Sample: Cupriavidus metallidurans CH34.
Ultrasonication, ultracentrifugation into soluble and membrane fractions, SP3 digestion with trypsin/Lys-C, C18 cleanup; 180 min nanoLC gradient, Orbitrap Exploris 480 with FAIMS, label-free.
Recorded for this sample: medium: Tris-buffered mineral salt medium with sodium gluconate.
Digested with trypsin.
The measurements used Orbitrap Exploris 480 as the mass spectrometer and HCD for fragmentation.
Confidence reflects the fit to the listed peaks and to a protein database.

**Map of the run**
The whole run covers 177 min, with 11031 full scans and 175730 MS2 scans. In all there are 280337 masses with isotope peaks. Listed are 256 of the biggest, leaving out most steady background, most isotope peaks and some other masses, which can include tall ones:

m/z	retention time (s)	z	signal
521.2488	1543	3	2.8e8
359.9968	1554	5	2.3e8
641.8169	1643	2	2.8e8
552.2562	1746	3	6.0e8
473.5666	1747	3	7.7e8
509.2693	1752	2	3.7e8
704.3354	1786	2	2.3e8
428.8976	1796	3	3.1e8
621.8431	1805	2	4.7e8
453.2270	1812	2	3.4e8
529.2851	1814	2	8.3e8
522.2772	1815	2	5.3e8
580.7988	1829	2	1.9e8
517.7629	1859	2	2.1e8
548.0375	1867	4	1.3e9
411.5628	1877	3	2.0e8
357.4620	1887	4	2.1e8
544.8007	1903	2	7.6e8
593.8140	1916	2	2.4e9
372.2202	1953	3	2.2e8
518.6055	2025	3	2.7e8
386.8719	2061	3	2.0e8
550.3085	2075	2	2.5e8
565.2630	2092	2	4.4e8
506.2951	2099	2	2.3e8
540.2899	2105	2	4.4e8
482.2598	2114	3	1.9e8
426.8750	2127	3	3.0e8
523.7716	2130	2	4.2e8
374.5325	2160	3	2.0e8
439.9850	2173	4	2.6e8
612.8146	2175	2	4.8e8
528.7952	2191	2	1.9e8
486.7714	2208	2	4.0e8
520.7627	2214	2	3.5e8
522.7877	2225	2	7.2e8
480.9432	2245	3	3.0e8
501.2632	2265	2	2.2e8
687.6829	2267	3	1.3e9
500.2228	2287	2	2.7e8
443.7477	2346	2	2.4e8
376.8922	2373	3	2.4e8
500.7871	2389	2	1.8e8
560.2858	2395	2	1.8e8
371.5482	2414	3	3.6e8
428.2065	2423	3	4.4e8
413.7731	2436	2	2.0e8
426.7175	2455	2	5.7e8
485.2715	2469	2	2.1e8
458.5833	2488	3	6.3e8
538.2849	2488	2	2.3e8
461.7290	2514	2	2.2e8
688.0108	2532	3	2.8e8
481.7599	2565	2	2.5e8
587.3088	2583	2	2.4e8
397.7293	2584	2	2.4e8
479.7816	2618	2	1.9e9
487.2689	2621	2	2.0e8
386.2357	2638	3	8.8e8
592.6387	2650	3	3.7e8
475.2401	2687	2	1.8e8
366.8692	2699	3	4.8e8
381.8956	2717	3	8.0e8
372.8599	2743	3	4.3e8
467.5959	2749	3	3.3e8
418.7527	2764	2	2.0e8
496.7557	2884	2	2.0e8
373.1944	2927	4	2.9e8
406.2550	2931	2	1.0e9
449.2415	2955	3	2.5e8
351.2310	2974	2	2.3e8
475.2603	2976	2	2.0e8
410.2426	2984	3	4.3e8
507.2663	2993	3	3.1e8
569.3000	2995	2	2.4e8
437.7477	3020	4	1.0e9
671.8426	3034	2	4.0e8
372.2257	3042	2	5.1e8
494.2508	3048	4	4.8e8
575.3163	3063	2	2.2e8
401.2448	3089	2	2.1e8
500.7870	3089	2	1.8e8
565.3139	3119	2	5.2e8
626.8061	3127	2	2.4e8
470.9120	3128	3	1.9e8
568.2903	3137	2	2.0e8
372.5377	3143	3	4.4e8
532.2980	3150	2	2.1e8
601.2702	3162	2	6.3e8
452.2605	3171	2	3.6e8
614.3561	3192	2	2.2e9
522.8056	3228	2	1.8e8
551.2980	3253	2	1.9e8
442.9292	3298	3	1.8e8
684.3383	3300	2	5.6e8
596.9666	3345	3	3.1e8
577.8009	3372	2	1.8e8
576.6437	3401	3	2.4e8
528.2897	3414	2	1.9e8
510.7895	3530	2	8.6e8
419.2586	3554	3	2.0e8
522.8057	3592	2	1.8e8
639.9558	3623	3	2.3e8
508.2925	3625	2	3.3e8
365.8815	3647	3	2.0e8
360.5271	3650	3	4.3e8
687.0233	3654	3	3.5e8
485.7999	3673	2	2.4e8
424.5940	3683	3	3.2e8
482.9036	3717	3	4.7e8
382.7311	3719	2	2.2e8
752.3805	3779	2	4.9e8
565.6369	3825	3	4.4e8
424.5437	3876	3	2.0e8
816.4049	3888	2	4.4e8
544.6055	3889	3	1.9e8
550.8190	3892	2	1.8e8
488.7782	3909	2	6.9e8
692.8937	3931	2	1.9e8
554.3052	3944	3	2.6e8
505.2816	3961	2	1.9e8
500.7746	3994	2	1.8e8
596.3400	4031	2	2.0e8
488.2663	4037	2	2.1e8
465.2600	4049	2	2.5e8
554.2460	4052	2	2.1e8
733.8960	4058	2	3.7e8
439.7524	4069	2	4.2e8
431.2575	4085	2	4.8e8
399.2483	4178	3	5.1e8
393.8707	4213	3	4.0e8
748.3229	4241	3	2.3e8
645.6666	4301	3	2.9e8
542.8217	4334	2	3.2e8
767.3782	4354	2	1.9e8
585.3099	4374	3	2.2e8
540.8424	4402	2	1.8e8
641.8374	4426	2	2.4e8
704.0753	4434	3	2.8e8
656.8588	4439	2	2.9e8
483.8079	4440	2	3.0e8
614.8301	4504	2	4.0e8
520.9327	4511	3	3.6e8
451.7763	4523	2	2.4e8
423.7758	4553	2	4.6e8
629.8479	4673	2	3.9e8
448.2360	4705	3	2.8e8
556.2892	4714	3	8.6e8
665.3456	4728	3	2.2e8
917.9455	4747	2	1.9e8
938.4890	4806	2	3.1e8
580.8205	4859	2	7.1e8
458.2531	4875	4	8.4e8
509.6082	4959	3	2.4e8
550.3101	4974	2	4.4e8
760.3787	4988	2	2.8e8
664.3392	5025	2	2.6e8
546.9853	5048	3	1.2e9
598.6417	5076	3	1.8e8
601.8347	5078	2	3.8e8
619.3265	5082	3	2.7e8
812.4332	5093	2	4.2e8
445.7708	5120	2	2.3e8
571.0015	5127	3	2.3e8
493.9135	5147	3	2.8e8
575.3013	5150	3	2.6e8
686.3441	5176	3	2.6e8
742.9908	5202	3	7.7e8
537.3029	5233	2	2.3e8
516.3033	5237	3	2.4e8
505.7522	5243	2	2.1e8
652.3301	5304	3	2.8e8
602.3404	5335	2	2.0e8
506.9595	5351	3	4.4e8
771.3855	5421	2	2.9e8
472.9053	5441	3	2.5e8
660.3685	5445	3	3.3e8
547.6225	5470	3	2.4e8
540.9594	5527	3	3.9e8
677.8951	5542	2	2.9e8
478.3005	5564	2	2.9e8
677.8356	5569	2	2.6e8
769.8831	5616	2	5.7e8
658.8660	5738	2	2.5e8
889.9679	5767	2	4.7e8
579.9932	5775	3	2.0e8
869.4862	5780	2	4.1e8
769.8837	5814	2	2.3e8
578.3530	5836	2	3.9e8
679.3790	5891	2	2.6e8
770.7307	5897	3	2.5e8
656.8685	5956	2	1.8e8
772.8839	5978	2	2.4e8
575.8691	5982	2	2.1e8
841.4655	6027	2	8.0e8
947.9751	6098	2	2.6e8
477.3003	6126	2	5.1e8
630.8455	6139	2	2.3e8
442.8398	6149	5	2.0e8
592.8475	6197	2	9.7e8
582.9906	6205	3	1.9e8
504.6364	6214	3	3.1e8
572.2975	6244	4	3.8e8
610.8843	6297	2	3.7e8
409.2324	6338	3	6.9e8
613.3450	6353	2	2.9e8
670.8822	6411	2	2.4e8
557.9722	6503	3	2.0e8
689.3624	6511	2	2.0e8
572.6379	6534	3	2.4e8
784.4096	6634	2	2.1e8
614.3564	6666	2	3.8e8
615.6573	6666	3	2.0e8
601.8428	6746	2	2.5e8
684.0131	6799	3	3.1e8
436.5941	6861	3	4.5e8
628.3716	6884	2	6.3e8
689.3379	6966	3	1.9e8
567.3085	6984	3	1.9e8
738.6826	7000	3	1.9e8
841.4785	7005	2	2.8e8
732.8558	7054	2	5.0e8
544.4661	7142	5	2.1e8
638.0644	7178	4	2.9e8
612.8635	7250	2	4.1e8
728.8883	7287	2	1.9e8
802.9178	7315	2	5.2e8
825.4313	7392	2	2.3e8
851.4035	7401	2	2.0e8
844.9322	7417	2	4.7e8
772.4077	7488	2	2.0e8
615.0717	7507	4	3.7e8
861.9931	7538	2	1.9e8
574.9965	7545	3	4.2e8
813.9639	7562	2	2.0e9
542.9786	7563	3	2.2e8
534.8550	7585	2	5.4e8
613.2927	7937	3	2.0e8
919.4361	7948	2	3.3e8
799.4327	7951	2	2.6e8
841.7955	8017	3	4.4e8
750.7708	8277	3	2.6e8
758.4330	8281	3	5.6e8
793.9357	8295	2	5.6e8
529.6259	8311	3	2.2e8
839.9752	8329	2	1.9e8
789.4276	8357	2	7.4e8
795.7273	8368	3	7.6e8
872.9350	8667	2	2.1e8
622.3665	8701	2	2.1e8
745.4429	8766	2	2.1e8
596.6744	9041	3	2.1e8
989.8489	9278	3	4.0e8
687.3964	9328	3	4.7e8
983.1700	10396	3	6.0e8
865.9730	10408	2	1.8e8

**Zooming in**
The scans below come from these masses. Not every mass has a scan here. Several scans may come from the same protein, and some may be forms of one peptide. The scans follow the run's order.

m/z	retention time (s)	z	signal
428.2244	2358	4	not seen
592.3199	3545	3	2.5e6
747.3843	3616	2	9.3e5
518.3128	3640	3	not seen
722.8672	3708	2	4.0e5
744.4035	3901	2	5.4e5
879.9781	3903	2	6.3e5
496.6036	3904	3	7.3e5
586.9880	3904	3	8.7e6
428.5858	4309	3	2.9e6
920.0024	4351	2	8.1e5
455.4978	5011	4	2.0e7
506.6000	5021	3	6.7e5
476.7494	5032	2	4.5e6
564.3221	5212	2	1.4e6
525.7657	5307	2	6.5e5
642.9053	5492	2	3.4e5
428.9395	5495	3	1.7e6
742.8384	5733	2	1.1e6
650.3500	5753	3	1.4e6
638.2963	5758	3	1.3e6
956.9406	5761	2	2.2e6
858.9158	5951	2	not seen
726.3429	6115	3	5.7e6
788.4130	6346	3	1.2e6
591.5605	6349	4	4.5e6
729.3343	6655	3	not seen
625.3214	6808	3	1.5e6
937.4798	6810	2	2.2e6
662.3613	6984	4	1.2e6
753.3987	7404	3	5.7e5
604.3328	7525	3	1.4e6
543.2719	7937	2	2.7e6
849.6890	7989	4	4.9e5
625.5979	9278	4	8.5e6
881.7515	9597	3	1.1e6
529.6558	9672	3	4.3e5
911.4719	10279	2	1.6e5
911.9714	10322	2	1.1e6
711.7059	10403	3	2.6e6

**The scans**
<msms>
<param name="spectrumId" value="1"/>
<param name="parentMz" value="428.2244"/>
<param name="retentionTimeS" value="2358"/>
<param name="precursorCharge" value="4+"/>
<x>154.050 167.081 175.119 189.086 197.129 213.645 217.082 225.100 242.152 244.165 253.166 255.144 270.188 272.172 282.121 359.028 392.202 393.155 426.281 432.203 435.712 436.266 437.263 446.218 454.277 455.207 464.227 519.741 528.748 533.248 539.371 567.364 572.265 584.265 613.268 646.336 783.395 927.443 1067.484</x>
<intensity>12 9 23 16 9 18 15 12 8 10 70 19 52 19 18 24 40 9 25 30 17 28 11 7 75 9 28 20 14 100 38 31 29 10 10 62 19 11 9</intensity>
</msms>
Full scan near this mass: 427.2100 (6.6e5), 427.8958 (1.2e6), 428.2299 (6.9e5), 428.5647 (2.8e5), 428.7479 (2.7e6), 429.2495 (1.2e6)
Annotation:
533.248	y4
454.277	b4
253.166	b2-NH3
646.336	y5
270.188	b2
392.202	y6(2+)
567.364	b5
432.203	y3
572.265	y10(2+)
464.227	y8(2+)
436.266	b4-H2O
426.281	a4
175.119	y1
519.741	y9-H2O(2+)
255.144	y2-NH3
783.395	y6
272.172	y2
282.121	GSH internal
435.712	y7(2+)
189.086	SE-CO internal
217.082	SE internal
528.748	y9(2+)
225.100	SH internal
927.443	y8
Peptide: LRPSLSEGSHITC[Carbamidomethyl]PR (prob. 99%)

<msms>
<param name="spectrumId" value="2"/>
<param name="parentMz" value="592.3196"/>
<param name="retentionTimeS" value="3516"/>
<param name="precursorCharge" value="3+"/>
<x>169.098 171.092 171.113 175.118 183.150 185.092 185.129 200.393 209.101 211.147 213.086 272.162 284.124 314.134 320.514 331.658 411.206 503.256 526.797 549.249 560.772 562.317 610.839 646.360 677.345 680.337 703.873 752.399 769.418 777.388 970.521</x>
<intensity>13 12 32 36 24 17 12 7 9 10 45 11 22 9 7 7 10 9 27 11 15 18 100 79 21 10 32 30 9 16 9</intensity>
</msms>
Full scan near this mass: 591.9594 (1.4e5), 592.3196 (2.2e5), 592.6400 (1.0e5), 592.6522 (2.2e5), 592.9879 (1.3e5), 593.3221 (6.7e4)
Annotation:
610.839	y11(2+)
646.360	y12(2+)
213.086	PD internal
175.118	y1
703.873	y13(2+)
171.113	b2
752.399	y14(2+)
526.797	y9(2+)
284.124	PDA internal
562.317	y10(2+)
185.092	PD-CO internal
169.098	AP internal
272.162	b3
314.134	TPD internal
Peptide: GITPDAPAPVSVP[Oxidation]RPER (prob. 25%); or GITPDAPAPVSVPRP[Oxidation]ER (prob. 25%); or GITPDAPAP[Oxidation]VSVPRPER (prob. 20%)
Localization is not certain.

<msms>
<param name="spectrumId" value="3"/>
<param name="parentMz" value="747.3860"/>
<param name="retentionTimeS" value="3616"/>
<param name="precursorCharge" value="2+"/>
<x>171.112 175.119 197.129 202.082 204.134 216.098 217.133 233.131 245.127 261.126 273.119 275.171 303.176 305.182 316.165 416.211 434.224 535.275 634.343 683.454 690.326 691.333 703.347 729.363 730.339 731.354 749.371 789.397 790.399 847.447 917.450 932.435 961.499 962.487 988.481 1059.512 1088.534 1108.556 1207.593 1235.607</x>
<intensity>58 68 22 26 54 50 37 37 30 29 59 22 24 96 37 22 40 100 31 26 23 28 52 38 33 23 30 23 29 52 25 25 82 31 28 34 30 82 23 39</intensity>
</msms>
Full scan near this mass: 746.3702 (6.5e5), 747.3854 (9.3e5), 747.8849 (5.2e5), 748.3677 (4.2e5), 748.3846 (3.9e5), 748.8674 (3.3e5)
Annotation:
535.275	y5
305.182	y3
961.499	y9
1108.556	y10
273.119	GSQ internal
171.112	b2
204.134	y2
847.447	y8
216.098	SQ internal
434.224	y4
729.363	b7-NH3
634.343	y6
731.354	y7-NH3
416.211	y4-H2O
Peptide: IGSQFNVNVTETGK (prob. 99%)

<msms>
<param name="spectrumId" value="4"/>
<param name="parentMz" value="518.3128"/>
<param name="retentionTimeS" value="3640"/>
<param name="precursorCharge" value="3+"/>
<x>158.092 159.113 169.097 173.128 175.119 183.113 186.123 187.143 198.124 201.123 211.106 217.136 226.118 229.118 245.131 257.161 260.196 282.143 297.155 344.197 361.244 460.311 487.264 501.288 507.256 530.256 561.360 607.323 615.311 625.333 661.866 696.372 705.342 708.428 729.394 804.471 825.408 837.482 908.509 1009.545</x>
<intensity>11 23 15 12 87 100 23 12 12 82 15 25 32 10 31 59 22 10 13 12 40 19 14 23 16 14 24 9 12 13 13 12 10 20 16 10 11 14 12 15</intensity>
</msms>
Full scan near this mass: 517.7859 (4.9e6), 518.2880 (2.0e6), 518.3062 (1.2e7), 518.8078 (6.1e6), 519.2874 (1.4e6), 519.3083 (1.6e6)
Annotation: none made
Peptide: no peptide assigned

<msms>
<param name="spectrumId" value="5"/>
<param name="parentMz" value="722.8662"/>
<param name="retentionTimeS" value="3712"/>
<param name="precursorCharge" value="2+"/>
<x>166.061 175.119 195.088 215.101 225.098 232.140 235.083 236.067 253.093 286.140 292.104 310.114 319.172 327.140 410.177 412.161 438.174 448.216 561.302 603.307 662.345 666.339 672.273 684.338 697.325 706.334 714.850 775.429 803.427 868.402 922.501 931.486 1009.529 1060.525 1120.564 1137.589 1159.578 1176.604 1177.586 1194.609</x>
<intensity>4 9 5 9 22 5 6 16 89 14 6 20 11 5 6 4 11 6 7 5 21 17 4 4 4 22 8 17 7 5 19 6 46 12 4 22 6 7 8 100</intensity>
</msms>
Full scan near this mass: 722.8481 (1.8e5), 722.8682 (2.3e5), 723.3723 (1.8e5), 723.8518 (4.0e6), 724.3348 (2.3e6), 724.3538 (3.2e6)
Annotation:
286.140	b3
1060.525	y9
175.119	y1
215.101	b2
803.427	y7
1159.578	y10
931.486	y8
232.140	y2
603.307	y5
Peptide: VDAVEQSIEIEGR (prob. 90%)
Probably mixed in: DHGQSFLTLESGR, 2+, precursor 723.85. Ions: b2 253.093, b3 310.114, y3 319.172, b4 438.174, y4 448.216, y5 561.302, y6 662.345, b6 672.273, y7 775.429, y8 922.501, y9 1009.529, y10 1137.589, y11 1194.609

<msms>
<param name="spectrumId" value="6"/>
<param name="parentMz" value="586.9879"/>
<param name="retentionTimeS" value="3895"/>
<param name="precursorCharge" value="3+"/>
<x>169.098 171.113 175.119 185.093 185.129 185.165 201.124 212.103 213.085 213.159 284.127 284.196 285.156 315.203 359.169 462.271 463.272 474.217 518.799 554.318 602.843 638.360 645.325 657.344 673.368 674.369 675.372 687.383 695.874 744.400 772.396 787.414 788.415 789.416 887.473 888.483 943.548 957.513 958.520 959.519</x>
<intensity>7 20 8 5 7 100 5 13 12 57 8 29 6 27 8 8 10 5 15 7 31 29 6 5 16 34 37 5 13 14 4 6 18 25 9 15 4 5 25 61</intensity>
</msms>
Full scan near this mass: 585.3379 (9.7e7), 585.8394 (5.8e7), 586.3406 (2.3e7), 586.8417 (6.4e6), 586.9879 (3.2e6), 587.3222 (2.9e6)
Annotation:
602.843	y11(2+)
638.360	y12(2+)
171.113	b2
518.799	y9(2+)
744.400	y14(2+)
695.874	y13(2+)
175.119	y1
554.318	y10(2+)
Peptide: GITPDAPAPVSVPRPER (prob. 99%)

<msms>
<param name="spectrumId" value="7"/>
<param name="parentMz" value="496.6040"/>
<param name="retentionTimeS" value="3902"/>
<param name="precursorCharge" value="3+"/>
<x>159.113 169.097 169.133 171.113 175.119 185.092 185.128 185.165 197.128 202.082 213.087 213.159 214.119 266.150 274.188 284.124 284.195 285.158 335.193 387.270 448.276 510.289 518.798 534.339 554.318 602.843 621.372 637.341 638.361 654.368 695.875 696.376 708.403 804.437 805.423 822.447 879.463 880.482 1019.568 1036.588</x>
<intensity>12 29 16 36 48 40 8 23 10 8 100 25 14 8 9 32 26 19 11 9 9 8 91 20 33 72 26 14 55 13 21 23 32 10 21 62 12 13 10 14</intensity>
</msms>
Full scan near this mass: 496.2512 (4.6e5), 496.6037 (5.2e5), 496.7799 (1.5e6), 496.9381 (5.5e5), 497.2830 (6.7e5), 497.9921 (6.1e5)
Relative to scan 6, this peptide measures about 271.15 Da lighter. The two peak together, so the shorter may have broken off the longer in the ion source. The peaks in common include scan 6's y1, y9(2+), y10(2+), y11(2+), y12(2+) and y13(2+).
Annotation:
213.087	b2
518.798	y9(2+)
602.843	y11(2+)
638.361	y12(2+)
175.119	y1
185.092	a2
554.318	y10(2+)
284.124	b3
169.097	AP internal
696.376	y13(2+) M+1
695.875	y13(2+)
169.133	PV-CO internal
1036.588	y9
637.341	y5-NH3
654.368	y5
197.128	PV internal
1019.568	y9-NH3
510.289	y9-NH3(2+)
266.150	PAP internal
Peptide: PDAPAPVSVPRPER (prob. 99%)

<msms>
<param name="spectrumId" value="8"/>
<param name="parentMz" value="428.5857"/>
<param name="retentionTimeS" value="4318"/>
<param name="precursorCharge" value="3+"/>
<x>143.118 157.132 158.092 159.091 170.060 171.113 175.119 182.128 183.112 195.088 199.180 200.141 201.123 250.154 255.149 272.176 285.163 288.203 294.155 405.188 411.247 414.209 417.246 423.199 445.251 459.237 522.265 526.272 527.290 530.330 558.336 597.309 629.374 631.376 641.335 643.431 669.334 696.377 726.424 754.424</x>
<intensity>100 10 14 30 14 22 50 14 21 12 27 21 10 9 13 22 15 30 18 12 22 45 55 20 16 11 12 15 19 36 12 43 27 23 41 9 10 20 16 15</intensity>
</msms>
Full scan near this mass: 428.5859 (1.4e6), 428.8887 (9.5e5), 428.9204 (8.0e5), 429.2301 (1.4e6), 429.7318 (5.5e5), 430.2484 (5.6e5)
Annotation:
417.246	y3
175.119	y1
414.209	b3
641.335	b5
530.330	y4
288.203	y2
527.290	b4
726.424	a6
754.424	b6
285.163	b2
158.092	y1-NH3
255.149	b4-H2O(2+)
Peptide: RQEINLIELR (prob. 99%)
Probably mixed in: WIASMVADVHR, 3+, precursor 428.89. Ions: y3 411.247, y4 526.272, y5 597.309, y6 696.377

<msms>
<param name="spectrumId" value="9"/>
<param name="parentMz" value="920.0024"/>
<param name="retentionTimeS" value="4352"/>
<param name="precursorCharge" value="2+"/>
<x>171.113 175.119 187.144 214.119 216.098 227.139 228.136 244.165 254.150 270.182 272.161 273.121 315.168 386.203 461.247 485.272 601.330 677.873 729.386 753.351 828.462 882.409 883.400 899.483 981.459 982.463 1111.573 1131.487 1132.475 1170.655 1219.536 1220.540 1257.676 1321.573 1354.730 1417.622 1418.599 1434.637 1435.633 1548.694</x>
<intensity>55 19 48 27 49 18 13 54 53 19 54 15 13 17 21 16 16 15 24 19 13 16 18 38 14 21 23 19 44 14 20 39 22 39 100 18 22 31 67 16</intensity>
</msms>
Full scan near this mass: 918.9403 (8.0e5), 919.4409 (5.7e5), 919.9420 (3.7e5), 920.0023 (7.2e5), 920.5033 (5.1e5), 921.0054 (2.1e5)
Annotation:
1354.730	y14
171.113	b2
244.165	y2
272.161	GTI internal
254.150	GTI-H2O internal
899.483	y9
729.386	y7
1257.676	y13
270.182	b3
227.139	y2-NH3
386.203	AVQS internal
601.330	y6
485.272	b5
273.121	QSG internal
677.873	y14(2+)
1170.655	y12
315.168	VNT internal
828.462	y8
Peptide: GLVNTPSGTIAVQSGNVPK (prob. 99%)

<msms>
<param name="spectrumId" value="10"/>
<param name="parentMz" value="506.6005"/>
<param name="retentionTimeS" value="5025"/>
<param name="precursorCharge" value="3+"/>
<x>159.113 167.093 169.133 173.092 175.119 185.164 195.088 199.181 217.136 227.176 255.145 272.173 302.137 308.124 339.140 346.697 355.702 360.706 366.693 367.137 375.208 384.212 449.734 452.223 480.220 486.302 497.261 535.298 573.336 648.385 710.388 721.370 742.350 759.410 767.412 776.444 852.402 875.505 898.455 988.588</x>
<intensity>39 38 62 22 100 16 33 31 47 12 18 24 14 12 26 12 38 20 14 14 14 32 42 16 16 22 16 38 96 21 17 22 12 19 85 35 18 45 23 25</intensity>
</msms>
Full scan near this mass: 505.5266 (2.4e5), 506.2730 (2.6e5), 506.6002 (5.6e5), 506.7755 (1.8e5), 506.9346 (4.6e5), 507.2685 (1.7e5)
Annotation:
175.119	y1
875.505	y7
535.298	y4
776.444	y6
988.588	y8
648.385	y5
759.410	y6-NH3
852.402	b8-H2O
367.137	GDGH internal
742.350	b7
308.124	a3
Peptide: YGDGHLVQLNFVR (prob. 99%)

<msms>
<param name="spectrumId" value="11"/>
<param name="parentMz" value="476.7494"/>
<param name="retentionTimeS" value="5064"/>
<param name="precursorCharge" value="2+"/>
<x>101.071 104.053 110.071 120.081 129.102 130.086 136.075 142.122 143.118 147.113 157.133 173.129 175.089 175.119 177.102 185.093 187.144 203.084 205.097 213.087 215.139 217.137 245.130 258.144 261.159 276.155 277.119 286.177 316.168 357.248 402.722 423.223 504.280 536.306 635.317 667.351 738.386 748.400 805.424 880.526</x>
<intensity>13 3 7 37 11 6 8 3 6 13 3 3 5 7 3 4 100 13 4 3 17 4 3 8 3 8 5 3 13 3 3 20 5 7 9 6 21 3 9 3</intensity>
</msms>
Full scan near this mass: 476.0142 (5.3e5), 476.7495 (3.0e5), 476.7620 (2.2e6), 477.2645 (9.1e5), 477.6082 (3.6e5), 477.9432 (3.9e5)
Annotation:
120.081	immonium F
635.317	y5
805.424	y7
175.119	y1
504.280	y4
205.097	b2
748.400	y6
104.053	immonium M
177.102	a2
Peptide: FGLMELSR (prob. 99%)
Probably mixed in: TLAMIFEK, 2+, precursor 476.76. Ions: y1 147.113, b2 215.139, y2 276.155, b3 286.177, y3 423.223, y4 536.306, y5 667.351, y6 738.386

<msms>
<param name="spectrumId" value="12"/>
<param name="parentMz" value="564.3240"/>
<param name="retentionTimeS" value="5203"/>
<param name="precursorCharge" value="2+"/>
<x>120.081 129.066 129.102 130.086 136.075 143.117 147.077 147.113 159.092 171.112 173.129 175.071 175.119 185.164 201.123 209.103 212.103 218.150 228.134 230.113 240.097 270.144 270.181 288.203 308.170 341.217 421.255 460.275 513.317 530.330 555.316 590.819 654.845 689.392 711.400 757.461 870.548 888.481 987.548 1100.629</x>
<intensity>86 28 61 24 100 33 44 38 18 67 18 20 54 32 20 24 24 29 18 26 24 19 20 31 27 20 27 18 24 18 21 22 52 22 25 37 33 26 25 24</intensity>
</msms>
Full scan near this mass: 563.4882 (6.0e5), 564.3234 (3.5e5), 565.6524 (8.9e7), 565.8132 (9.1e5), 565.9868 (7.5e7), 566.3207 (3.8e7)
Relative to scan 8, this peptide measures about 156.10 Da lighter. The peaks in common include that scan's y1, y2 and y4.
Annotation:
175.119	y1
757.461	y6
870.548	y7
288.203	y2
230.113	a2
711.400	b6
240.097	b2-H2O
555.316	precursor-H2O(2+)
341.217	INL internal
530.330	y4
Peptide: QEINLIELR (prob. 99%)

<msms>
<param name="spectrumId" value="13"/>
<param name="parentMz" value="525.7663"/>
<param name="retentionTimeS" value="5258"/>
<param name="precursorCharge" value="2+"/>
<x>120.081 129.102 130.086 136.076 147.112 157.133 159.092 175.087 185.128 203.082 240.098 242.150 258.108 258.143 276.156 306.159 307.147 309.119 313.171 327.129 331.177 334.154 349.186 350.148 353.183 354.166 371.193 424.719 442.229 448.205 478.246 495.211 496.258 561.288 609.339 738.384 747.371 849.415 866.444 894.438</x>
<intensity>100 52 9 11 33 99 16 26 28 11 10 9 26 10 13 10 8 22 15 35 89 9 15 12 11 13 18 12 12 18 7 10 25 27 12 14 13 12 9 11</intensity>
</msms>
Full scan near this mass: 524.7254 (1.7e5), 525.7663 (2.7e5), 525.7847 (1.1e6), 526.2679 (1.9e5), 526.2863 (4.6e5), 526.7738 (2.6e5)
Annotation:
120.081	immonium F
129.102	a2
147.112	y1
561.288	y5
448.205	y4
159.092	immonium W
747.371	y6
276.156	y2
894.438	y7
258.143	y2-H2O
130.086	y1-NH3
Peptide: GVFWLGDEK (prob. 99%)

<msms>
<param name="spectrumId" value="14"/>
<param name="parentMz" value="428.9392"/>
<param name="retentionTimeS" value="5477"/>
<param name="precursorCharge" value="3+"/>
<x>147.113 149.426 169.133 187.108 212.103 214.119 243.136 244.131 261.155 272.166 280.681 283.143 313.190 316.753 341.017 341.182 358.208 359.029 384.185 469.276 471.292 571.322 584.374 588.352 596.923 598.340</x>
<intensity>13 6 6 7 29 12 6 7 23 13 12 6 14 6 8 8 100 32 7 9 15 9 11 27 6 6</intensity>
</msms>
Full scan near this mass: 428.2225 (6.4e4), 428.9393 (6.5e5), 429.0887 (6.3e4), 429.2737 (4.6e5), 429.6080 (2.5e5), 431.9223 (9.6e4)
Annotation:
358.208	y3
212.103	PN internal
588.352	b5
261.155	y2
471.292	y4
313.190	VNV internal
147.113	y1
214.119	VN internal
584.374	y5
571.322	b5-NH3
341.182	y3-NH3
244.131	y2-NH3
Peptide: FKVNVLLIPNK (prob. 99%)

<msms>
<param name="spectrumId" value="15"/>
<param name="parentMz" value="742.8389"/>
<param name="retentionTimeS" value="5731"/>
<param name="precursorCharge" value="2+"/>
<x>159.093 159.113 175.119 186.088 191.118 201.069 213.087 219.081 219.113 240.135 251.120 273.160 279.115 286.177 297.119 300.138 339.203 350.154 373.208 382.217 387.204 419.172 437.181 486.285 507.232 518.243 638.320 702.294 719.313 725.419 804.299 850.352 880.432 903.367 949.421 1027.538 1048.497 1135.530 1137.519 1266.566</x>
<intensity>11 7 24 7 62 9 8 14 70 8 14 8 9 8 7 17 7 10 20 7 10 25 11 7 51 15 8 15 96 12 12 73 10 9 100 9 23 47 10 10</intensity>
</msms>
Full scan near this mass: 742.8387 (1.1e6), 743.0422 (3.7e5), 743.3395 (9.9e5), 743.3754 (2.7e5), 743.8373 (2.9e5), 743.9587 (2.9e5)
Annotation:
949.421	y8
719.313	y6
850.352	y7
219.113	b2
191.118	a2
507.232	y4
1135.530	y10
419.172	b4-H2O
175.119	y1
1048.497	y9
518.243	b5-H2O
702.294	y6-NH3
219.081	MS internal
251.120	FM-CO internal
437.181	b4
1266.566	y11
350.154	b3
279.115	FM internal
201.069	MS-H2O internal
213.087	PD internal
286.177	SVV internal
Peptide: AFMSVVMPDNMSR (prob. 99%)
Probably mixed in: M[Oxidation]MGANPDAVLIAGSGTPAALPEK, 3+, precursor 743.04. Ions: y3 373.208, y7 725.419, b8 804.299, b9 903.367, y11 1027.538

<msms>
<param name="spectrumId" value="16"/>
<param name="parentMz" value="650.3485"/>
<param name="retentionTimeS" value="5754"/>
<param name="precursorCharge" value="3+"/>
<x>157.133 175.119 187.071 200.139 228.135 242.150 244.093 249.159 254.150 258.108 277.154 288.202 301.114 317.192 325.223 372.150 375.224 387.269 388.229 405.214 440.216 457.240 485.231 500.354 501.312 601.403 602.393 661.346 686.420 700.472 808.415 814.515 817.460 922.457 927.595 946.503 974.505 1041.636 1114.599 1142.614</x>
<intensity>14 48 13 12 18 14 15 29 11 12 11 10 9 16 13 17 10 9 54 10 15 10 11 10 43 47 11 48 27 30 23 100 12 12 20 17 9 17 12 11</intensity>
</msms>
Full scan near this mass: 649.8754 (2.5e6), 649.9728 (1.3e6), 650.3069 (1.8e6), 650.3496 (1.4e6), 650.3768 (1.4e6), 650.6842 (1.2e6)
Annotation:
242.150	b2
375.224	y3
Peptide: IQDALHEGQELIVQVEK (prob. 60%)
Probably mixed in: AGENINVTLVLR, 2+, precursor 649.87. Ions: y1 175.119, b3 258.108, y2 288.202, b4 372.150, y3 387.269, y4 500.354, y5 601.403, y6 700.472, y7 814.515, y8 927.595, y9 1041.636

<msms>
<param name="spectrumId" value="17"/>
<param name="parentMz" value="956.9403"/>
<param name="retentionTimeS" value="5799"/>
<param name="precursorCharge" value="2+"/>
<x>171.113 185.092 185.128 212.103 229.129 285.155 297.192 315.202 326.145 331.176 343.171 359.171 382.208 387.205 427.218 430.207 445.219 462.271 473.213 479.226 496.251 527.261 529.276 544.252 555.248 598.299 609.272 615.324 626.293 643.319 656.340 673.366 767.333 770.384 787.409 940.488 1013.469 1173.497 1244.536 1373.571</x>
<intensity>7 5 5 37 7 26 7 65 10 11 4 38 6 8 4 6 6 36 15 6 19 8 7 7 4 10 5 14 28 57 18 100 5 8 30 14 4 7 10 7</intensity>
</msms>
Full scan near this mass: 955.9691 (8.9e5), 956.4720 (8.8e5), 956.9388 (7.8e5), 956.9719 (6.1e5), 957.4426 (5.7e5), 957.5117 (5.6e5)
Annotation:
1244.536	y10
1373.571	y11
1173.497	y9
767.333	y6
1013.469	y8
427.218	b4
Peptide: IEPSLEAC[Carbamidomethyl]FVNYGEER (prob. 90%)

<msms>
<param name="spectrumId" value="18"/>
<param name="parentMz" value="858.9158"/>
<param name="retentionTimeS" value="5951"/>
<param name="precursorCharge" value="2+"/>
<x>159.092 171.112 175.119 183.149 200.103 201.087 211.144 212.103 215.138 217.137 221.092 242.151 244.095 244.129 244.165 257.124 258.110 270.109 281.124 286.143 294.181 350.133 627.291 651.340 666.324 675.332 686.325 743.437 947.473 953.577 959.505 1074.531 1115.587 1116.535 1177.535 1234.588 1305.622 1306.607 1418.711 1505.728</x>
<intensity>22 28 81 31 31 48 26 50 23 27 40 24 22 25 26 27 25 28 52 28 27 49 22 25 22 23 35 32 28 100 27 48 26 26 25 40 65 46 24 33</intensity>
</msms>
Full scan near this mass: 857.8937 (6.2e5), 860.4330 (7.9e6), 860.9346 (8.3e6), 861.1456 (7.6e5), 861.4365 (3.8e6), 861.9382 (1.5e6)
Annotation:
175.119	y1
1305.622	y11
281.124	b3-H2O
212.103	b2
1074.531	y9
1234.588	y10
1505.728	y13
959.505	y8
1418.711	y12
Peptide: NPSLAC[Carbamidomethyl]DDINTLLDR (prob. 99%)

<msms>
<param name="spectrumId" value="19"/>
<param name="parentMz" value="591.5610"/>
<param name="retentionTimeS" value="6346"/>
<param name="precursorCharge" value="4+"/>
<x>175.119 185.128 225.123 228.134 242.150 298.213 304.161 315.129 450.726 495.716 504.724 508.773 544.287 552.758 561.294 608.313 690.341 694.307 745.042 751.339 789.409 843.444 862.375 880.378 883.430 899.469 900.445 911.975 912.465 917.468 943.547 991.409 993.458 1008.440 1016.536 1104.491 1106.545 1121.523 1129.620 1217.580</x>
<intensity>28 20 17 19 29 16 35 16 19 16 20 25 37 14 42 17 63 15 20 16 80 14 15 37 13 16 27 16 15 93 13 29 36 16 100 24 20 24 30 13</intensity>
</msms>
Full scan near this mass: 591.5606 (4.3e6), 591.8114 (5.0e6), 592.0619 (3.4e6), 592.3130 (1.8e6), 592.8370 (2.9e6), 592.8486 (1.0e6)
Annotation:
1016.536	y8
917.468	y7
789.409	y6
690.341	y5
561.294	y4
304.161	y2
1129.620	y9
242.150	b2
175.119	y1
900.445	y7-NH3
508.773	y8(2+)
1104.491	b10-NH3
1121.523	b10
185.128	AL internal
450.726	y7-NH3(2+)
228.134	VQ internal
225.123	b2-NH3
608.313	y15(3+)
315.129	QDA internal
911.975	y15(2+)
843.444	y14(2+)
1217.580	b11-NH3
Peptide: IQDALHEGQELIVQVEKEER (prob. 99%)

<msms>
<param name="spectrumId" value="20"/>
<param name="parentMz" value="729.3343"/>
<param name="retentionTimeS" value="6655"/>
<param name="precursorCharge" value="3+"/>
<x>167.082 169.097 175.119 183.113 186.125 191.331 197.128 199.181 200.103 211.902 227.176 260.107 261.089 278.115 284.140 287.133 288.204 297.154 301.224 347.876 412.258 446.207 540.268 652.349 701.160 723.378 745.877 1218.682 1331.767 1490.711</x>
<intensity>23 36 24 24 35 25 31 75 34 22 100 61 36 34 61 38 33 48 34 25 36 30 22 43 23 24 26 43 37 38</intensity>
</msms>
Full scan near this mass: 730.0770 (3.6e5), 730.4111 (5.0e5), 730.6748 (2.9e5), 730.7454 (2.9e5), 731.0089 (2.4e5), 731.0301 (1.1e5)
Annotation: none made
Peptide: no peptide assigned

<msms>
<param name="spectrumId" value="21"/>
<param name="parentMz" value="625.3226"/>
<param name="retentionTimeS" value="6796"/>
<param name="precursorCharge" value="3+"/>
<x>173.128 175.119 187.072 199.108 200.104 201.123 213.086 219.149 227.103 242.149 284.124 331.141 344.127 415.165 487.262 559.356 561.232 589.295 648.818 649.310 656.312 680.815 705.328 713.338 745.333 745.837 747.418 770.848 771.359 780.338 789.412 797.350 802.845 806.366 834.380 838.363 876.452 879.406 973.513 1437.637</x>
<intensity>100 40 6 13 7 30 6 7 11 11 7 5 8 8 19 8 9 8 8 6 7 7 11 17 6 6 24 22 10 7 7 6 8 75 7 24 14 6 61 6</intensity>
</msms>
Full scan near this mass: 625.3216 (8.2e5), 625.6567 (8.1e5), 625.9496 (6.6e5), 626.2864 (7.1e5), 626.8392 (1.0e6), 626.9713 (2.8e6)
Annotation:
973.513	y9
175.119	y1
747.418	y7
487.262	y9(2+)
561.232	b5
559.356	y5
344.127	b3-H2O
415.165	b4-H2O
284.124	PEG internal
656.312	b6-H2O
213.086	b2-H2O
331.141	MAQ internal
Peptide: ETMAQLQVPEGMSIIAR (prob. 90%)

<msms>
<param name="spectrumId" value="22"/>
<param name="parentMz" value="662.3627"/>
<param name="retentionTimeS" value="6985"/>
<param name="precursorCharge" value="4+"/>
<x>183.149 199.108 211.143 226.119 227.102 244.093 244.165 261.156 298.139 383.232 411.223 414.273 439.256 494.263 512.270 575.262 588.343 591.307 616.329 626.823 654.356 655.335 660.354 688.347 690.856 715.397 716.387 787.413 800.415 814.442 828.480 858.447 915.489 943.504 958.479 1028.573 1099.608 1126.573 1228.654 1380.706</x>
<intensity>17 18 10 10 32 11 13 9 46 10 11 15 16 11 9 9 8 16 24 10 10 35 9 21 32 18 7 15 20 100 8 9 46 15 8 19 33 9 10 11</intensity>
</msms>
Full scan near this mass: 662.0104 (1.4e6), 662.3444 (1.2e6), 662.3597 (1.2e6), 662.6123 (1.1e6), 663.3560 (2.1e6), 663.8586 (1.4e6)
Annotation:
655.335	b12(2+)
690.856	b13(2+)
616.329	y6
715.397	y7
591.307	b10(2+)
439.256	PLLD internal
943.504	y9
787.413	b15-NH3(2+)
414.273	y4
1380.706	b13
626.823	b11(2+)
226.119	GAP internal
512.270	y5-NH3
828.480	y8
Peptide: VYVRPHESVNAGAPLLDLVSDGPLK (prob. 90%)

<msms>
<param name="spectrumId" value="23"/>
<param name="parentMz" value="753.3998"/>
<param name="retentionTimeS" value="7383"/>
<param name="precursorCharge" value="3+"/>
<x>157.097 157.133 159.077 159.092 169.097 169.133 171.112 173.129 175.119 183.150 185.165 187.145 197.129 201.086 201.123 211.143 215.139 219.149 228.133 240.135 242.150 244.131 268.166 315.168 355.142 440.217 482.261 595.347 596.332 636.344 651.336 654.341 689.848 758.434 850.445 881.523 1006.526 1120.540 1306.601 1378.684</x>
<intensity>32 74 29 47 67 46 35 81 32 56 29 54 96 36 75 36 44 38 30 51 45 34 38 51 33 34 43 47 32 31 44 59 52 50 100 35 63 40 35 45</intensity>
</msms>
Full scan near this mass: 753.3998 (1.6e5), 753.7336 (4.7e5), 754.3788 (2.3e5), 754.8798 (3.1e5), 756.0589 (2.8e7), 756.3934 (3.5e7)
Annotation:
850.445	y7
197.129	b2-H2O
1006.526	y9
654.341	b7
187.145	a2
689.848	y13(2+)
315.168	SGVA internal
240.135	APA internal
595.347	PAAELL internal
1378.684	y13
215.139	b2
651.336	y5
482.261	PAAEL internal
268.166	b3-H2O
244.131	y4-NH3(2+)
636.344	b7-H2O
228.133	GVA internal
Peptide: LTAPAAELLPGMSGVAQFQQTK (prob. 90%)

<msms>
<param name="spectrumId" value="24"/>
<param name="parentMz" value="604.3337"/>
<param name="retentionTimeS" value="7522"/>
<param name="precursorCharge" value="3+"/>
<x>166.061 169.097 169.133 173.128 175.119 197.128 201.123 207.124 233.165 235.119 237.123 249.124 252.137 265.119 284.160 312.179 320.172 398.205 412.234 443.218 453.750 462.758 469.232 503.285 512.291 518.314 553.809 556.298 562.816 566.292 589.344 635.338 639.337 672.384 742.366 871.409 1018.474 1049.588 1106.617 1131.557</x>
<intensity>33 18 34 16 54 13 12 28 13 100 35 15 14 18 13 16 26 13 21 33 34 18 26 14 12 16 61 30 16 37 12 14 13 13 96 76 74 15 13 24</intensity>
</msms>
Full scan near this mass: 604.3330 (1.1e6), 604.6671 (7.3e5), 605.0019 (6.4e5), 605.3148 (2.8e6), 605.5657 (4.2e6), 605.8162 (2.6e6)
Annotation:
566.292	b6
169.097	b2
1049.588	y10
Peptide: PAPATQPVASGGFIAWLK (prob. 50%)

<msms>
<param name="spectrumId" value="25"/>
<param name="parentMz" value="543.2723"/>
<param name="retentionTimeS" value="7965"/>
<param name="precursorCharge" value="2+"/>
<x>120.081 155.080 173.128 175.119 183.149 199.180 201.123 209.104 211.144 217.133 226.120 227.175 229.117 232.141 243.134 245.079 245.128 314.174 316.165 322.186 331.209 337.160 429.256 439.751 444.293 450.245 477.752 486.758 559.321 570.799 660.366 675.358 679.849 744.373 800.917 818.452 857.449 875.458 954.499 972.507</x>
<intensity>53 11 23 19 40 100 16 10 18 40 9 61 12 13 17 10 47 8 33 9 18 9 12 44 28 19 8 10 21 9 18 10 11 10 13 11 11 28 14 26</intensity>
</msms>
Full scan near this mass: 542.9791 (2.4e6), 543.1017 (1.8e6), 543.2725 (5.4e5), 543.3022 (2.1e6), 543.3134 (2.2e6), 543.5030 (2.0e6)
Annotation: none made
Peptide: no confident match

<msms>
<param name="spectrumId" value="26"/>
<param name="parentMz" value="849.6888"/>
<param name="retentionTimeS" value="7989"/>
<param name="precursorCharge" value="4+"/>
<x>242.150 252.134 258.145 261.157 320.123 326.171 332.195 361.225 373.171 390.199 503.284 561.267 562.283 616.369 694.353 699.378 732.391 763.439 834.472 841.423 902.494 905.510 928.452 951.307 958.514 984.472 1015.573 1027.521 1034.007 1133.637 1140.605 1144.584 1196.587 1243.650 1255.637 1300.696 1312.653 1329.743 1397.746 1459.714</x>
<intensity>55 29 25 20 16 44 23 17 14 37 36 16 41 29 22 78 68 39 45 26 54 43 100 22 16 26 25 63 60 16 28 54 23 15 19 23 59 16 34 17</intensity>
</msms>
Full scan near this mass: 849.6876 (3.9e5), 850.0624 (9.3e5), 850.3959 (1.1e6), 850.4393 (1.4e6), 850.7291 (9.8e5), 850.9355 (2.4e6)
Annotation:
1034.007	b18(2+)
242.150	VAA internal
834.472	y7
326.171	PVE internal
905.510	y8
763.439	y6
390.199	y3
503.284	y4
616.369	y5
984.472	b17(2+)
258.145	y2-H2O
1196.587	b21(2+)
1329.743	y12
373.171	y3-NH3
Peptide: IIQEEAMKENTAAIHC[Carbamidomethyl]QVPVEVAAFLLNEK (prob. 90%)

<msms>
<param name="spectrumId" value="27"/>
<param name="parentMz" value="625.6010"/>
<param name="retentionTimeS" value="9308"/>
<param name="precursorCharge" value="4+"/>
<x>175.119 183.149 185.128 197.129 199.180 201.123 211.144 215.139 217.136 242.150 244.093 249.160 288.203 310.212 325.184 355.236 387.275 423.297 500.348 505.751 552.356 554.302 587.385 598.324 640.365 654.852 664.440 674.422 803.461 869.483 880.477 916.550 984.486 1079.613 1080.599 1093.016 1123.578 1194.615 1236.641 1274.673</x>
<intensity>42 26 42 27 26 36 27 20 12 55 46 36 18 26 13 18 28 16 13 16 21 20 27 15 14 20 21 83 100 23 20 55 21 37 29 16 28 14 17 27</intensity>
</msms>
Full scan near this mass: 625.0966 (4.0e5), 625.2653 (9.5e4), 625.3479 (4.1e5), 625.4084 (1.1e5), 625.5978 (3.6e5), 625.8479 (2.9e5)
Annotation:
803.461	y7
674.422	y6
916.550	y8
244.093	DGA internal
185.128	b2
175.119	y1
1079.613	y9
201.123	SL internal
387.275	y3
587.385	y5
211.144	PL internal
183.149	PL-CO internal
984.486	b11
288.203	y2
1194.615	b13
500.348	y4
Peptide: AIDGAAGDNKAPLLIYLESSLVIR (prob. 99%)

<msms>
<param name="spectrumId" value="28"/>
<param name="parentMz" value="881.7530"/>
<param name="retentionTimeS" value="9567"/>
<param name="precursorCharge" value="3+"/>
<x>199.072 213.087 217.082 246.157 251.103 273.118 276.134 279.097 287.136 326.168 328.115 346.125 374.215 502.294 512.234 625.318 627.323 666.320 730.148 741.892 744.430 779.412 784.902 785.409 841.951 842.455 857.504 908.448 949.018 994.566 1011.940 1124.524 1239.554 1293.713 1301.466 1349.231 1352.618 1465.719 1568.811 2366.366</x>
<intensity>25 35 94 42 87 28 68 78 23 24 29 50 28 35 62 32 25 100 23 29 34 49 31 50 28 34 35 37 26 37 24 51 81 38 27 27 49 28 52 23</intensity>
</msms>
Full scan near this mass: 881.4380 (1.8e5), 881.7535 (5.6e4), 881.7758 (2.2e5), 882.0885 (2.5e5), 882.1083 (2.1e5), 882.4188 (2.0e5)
Annotation:
666.320	y5
251.103	a2
1239.554	y10
279.097	b2
276.134	FQ internal
512.234	y8(2+)
1124.524	y9
779.412	y6
1352.618	y11
246.157	y2
908.448	y7
213.087	PD internal
625.318	PDIGEI internal
374.215	y3
1465.719	y12
Peptide: DYFQPDIGEILIDTDEIYEQAR (prob. 99%)
Probably mixed in: TDEESGQTIISGMGELHLEILVDR, 3+, precursor 881.44. Ions: b2 217.082, b3 346.125, y6 744.430, y7 857.504, y8 994.566, y11 1293.713, y14 1568.811

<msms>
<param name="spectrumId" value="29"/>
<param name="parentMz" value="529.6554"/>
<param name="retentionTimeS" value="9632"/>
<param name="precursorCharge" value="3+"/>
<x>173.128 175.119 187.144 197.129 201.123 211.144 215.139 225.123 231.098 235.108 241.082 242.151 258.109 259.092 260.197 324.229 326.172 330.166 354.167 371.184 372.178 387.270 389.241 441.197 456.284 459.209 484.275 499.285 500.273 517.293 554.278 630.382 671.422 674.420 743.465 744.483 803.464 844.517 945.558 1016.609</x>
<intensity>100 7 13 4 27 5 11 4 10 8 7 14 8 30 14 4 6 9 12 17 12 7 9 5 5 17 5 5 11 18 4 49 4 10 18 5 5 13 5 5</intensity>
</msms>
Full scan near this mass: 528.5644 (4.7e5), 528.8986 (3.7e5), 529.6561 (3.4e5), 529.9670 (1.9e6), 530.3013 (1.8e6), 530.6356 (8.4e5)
Relative to scan 27, this peptide measures about 912.43 Da lighter. Recurring here: that scan's y1, y3, y6 and y7.
Annotation:
674.420	y6
175.119	y1
387.270	y3
803.464	y7
Peptide: APLLIYLESSLVIR (prob. 90%)
Probably mixed in: SIEEIATTILQEIK, 3+, precursor 529.97. Ions: b2 201.123, y2 260.197, b3 330.166, y3 389.241, b4 459.209, y5 630.382, y6 743.465, y7 844.517, y8 945.558

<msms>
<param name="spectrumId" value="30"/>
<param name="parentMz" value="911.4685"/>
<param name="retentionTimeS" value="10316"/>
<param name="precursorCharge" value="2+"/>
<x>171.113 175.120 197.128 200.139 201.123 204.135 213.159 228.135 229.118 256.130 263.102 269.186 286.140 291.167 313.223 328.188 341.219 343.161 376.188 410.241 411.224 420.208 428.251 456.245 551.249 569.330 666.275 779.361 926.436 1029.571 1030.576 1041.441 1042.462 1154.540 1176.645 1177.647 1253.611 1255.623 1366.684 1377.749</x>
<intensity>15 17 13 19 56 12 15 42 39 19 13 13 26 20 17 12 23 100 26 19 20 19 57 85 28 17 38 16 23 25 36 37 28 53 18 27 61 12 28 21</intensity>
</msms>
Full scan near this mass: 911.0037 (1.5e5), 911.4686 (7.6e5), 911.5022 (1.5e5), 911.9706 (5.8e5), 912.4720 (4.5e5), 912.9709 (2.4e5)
Annotation:
343.161	b4
456.245	b5
1253.611	y11
428.251	a5
201.123	a2
1154.540	y10
228.135	LGG internal
229.118	b2
666.275	y6
551.249	y5
1366.684	y12
286.140	b3
376.188	IDF internal
926.436	y8
341.219	LGGL internal
291.167	y3
420.208	y4
569.330	b6
779.361	y7
213.159	IV internal
171.113	LG internal
263.102	DF internal
328.188	VID internal
204.135	y2
Peptide: DLGGLIVIDFIDMESGK (prob. 99%)

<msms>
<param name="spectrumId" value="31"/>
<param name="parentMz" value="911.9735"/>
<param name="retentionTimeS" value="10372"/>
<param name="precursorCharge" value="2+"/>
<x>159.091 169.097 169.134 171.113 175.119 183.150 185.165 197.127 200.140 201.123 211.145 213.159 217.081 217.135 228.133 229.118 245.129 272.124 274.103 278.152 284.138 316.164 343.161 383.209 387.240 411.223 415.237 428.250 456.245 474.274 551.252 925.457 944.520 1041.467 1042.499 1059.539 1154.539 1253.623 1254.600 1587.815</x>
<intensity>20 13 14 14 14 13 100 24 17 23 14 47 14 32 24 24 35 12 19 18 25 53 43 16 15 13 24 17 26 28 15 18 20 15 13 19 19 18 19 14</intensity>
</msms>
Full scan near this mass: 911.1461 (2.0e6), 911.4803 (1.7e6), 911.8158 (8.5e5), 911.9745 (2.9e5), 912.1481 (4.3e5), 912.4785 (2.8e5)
Annotation:
343.161	b4
456.245	b5
229.118	b2
201.123	a2
1154.539	y10
428.250	a5
551.252	y5
Peptide: DLGGLIVIDFIDMESGK isolated at M+1 (prob. 90%)

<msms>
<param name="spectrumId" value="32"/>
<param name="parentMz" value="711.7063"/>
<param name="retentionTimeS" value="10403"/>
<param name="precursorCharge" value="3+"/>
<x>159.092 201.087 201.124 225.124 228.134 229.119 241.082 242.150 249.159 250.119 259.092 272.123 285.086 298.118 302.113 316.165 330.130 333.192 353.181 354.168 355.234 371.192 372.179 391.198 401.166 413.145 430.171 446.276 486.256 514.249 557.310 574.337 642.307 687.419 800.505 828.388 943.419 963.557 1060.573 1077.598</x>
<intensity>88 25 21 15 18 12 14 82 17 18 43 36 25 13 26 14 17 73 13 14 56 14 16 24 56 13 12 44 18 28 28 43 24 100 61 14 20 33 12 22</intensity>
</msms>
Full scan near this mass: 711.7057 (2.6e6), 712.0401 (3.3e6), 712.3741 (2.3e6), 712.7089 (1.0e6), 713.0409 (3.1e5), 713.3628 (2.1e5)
Annotation:
687.419	y5
159.092	immonium W
242.150	LQ internal
333.192	y2
800.505	y6
355.234	LLQ internal
401.166	b4
446.276	y3
259.092	EE internal
574.337	y4
272.123	b3
963.557	y7
514.249	b5
557.310	y4-NH3
302.113	WD internal
201.087	AE internal
642.307	b6
391.198	LNY internal
1077.598	y8
201.124	DL-CO internal
943.419	b8
486.256	a5
228.134	LN internal
330.130	AEE internal
372.179	EEL internal
316.165	y2-NH3
371.192	ELQ internal
241.082	EE-H2O internal
354.168	EEL-H2O internal
828.388	b7
353.181	ELQ-H2O internal
229.119	DL internal
430.171	QWD internal
1060.573	y8-NH3
Peptide: AAEELQWDLNYLLQLWK (prob. 99%)

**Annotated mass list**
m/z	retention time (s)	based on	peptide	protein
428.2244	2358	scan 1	LRPSLSEGSHITC[Carbamidomethyl]PR	rne
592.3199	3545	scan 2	GITPDAPAPVSVP[Oxidation]RPER (only a guess)	rne, if the peptide is right
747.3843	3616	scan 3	IGSQFNVNVTETGK	Uncharacterized protein (Q1LC58)
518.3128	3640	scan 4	not assigned	-
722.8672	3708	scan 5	VDAVEQSIEIEGR	Uncharacterized protein (Q1LC58)
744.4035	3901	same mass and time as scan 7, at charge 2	PDAPAPVSVPRPER	rne
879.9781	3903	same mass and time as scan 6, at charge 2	GITPDAPAPVSVPRPER	rne
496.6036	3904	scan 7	PDAPAPVSVPRPER	rne
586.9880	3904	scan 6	GITPDAPAPVSVPRPER	rne
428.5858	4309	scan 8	RQEINLIELR	rne
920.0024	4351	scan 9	GLVNTPSGTIAVQSGNVPK	Cupin type-2 domain-containing protein (Q1LDA2)
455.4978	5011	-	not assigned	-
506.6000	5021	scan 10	YGDGHLVQLNFVR	pbrR3
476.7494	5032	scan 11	FGLMELSR	rne
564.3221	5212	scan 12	QEINLIELR	rne
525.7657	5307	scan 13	GVFWLGDEK	Cupin type-2 domain-containing protein (Q1LDA2)
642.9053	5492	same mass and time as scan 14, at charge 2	FKVNVLLIPNK	rne
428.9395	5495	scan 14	FKVNVLLIPNK	rne
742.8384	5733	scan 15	AFMSVVMPDNMSR	rne
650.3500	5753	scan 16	IQDALHEGQELIVQVEK (uncertain)	rne, if the peptide is right
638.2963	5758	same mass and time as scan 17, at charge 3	IEPSLEAC[Carbamidomethyl]FVNYGEER	rne
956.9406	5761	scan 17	IEPSLEAC[Carbamidomethyl]FVNYGEER	rne
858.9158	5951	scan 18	NPSLAC[Carbamidomethyl]DDINTLLDR	pbrR3
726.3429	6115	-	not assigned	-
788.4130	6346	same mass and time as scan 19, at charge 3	IQDALHEGQELIVQVEKEER	rne
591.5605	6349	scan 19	IQDALHEGQELIVQVEKEER	rne
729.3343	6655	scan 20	not assigned	-
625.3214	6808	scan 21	ETMAQLQVPEGMSIIAR	rne
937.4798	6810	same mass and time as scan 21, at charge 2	ETMAQLQVPEGMSIIAR	rne
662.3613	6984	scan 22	VYVRPHESVNAGAPLLDLVSDGPLK	Uncharacterized protein (Q1LC58)
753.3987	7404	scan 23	LTAPAAELLPGMSGVAQFQQTK	Uncharacterized protein (Q1LC58)
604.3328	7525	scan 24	PAPATQPVASGGFIAWLK (uncertain)	rne, if the peptide is right
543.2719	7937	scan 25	not assigned	-
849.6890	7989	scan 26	IIQEEAMKENTAAIHC[Carbamidomethyl]QVPVEVAAFLLNEK	rne
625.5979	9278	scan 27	AIDGAAGDNKAPLLIYLESSLVIR	rne
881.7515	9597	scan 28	DYFQPDIGEILIDTDEIYEQAR	rne
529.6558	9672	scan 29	APLLIYLESSLVIR	rne
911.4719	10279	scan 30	DLGGLIVIDFIDMESGK	rne
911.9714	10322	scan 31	DLGGLIVIDFIDMESGK isolated at M+1	rne
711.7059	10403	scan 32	AAEELQWDLNYLLQLWK	rne

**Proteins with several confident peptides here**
- Scans 1, 6, 7, 8, 11, 12, 14, 15, 17, 19, 21, 26, 27, 28, 29, 30, 31 and 32: 17 peptides of Ribonuclease E (rne, Q1LKK9). These scans cover residues 49-64, 89-108, 152-168, 175-215, 219-253, 336-352, 380-387, 390-404, 424-474 and 534-550 of its 1037 residues. Scans 2, 16 and 24 may belong here too.
- Scans 3, 5, 22 and 23: 4 peptides of Uncharacterized protein (Rmet_5409, Q1LC58). These scans cover residues 174-198, 213-226 and 239-273 of its 273 residues.
- Scans 9 and 13: 2 peptides of Cupin type-2 domain-containing protein (Rmet_5012, Q1LDA2). These scans cover residues 66-84 and 101-109 of its 155 residues.
- Scans 10 and 18: 2 peptides of Transcriptional regulator, MerR-family (pbrR3, Q1LHP8). These scans cover residues 44-56 and 77-91 of its 149 residues.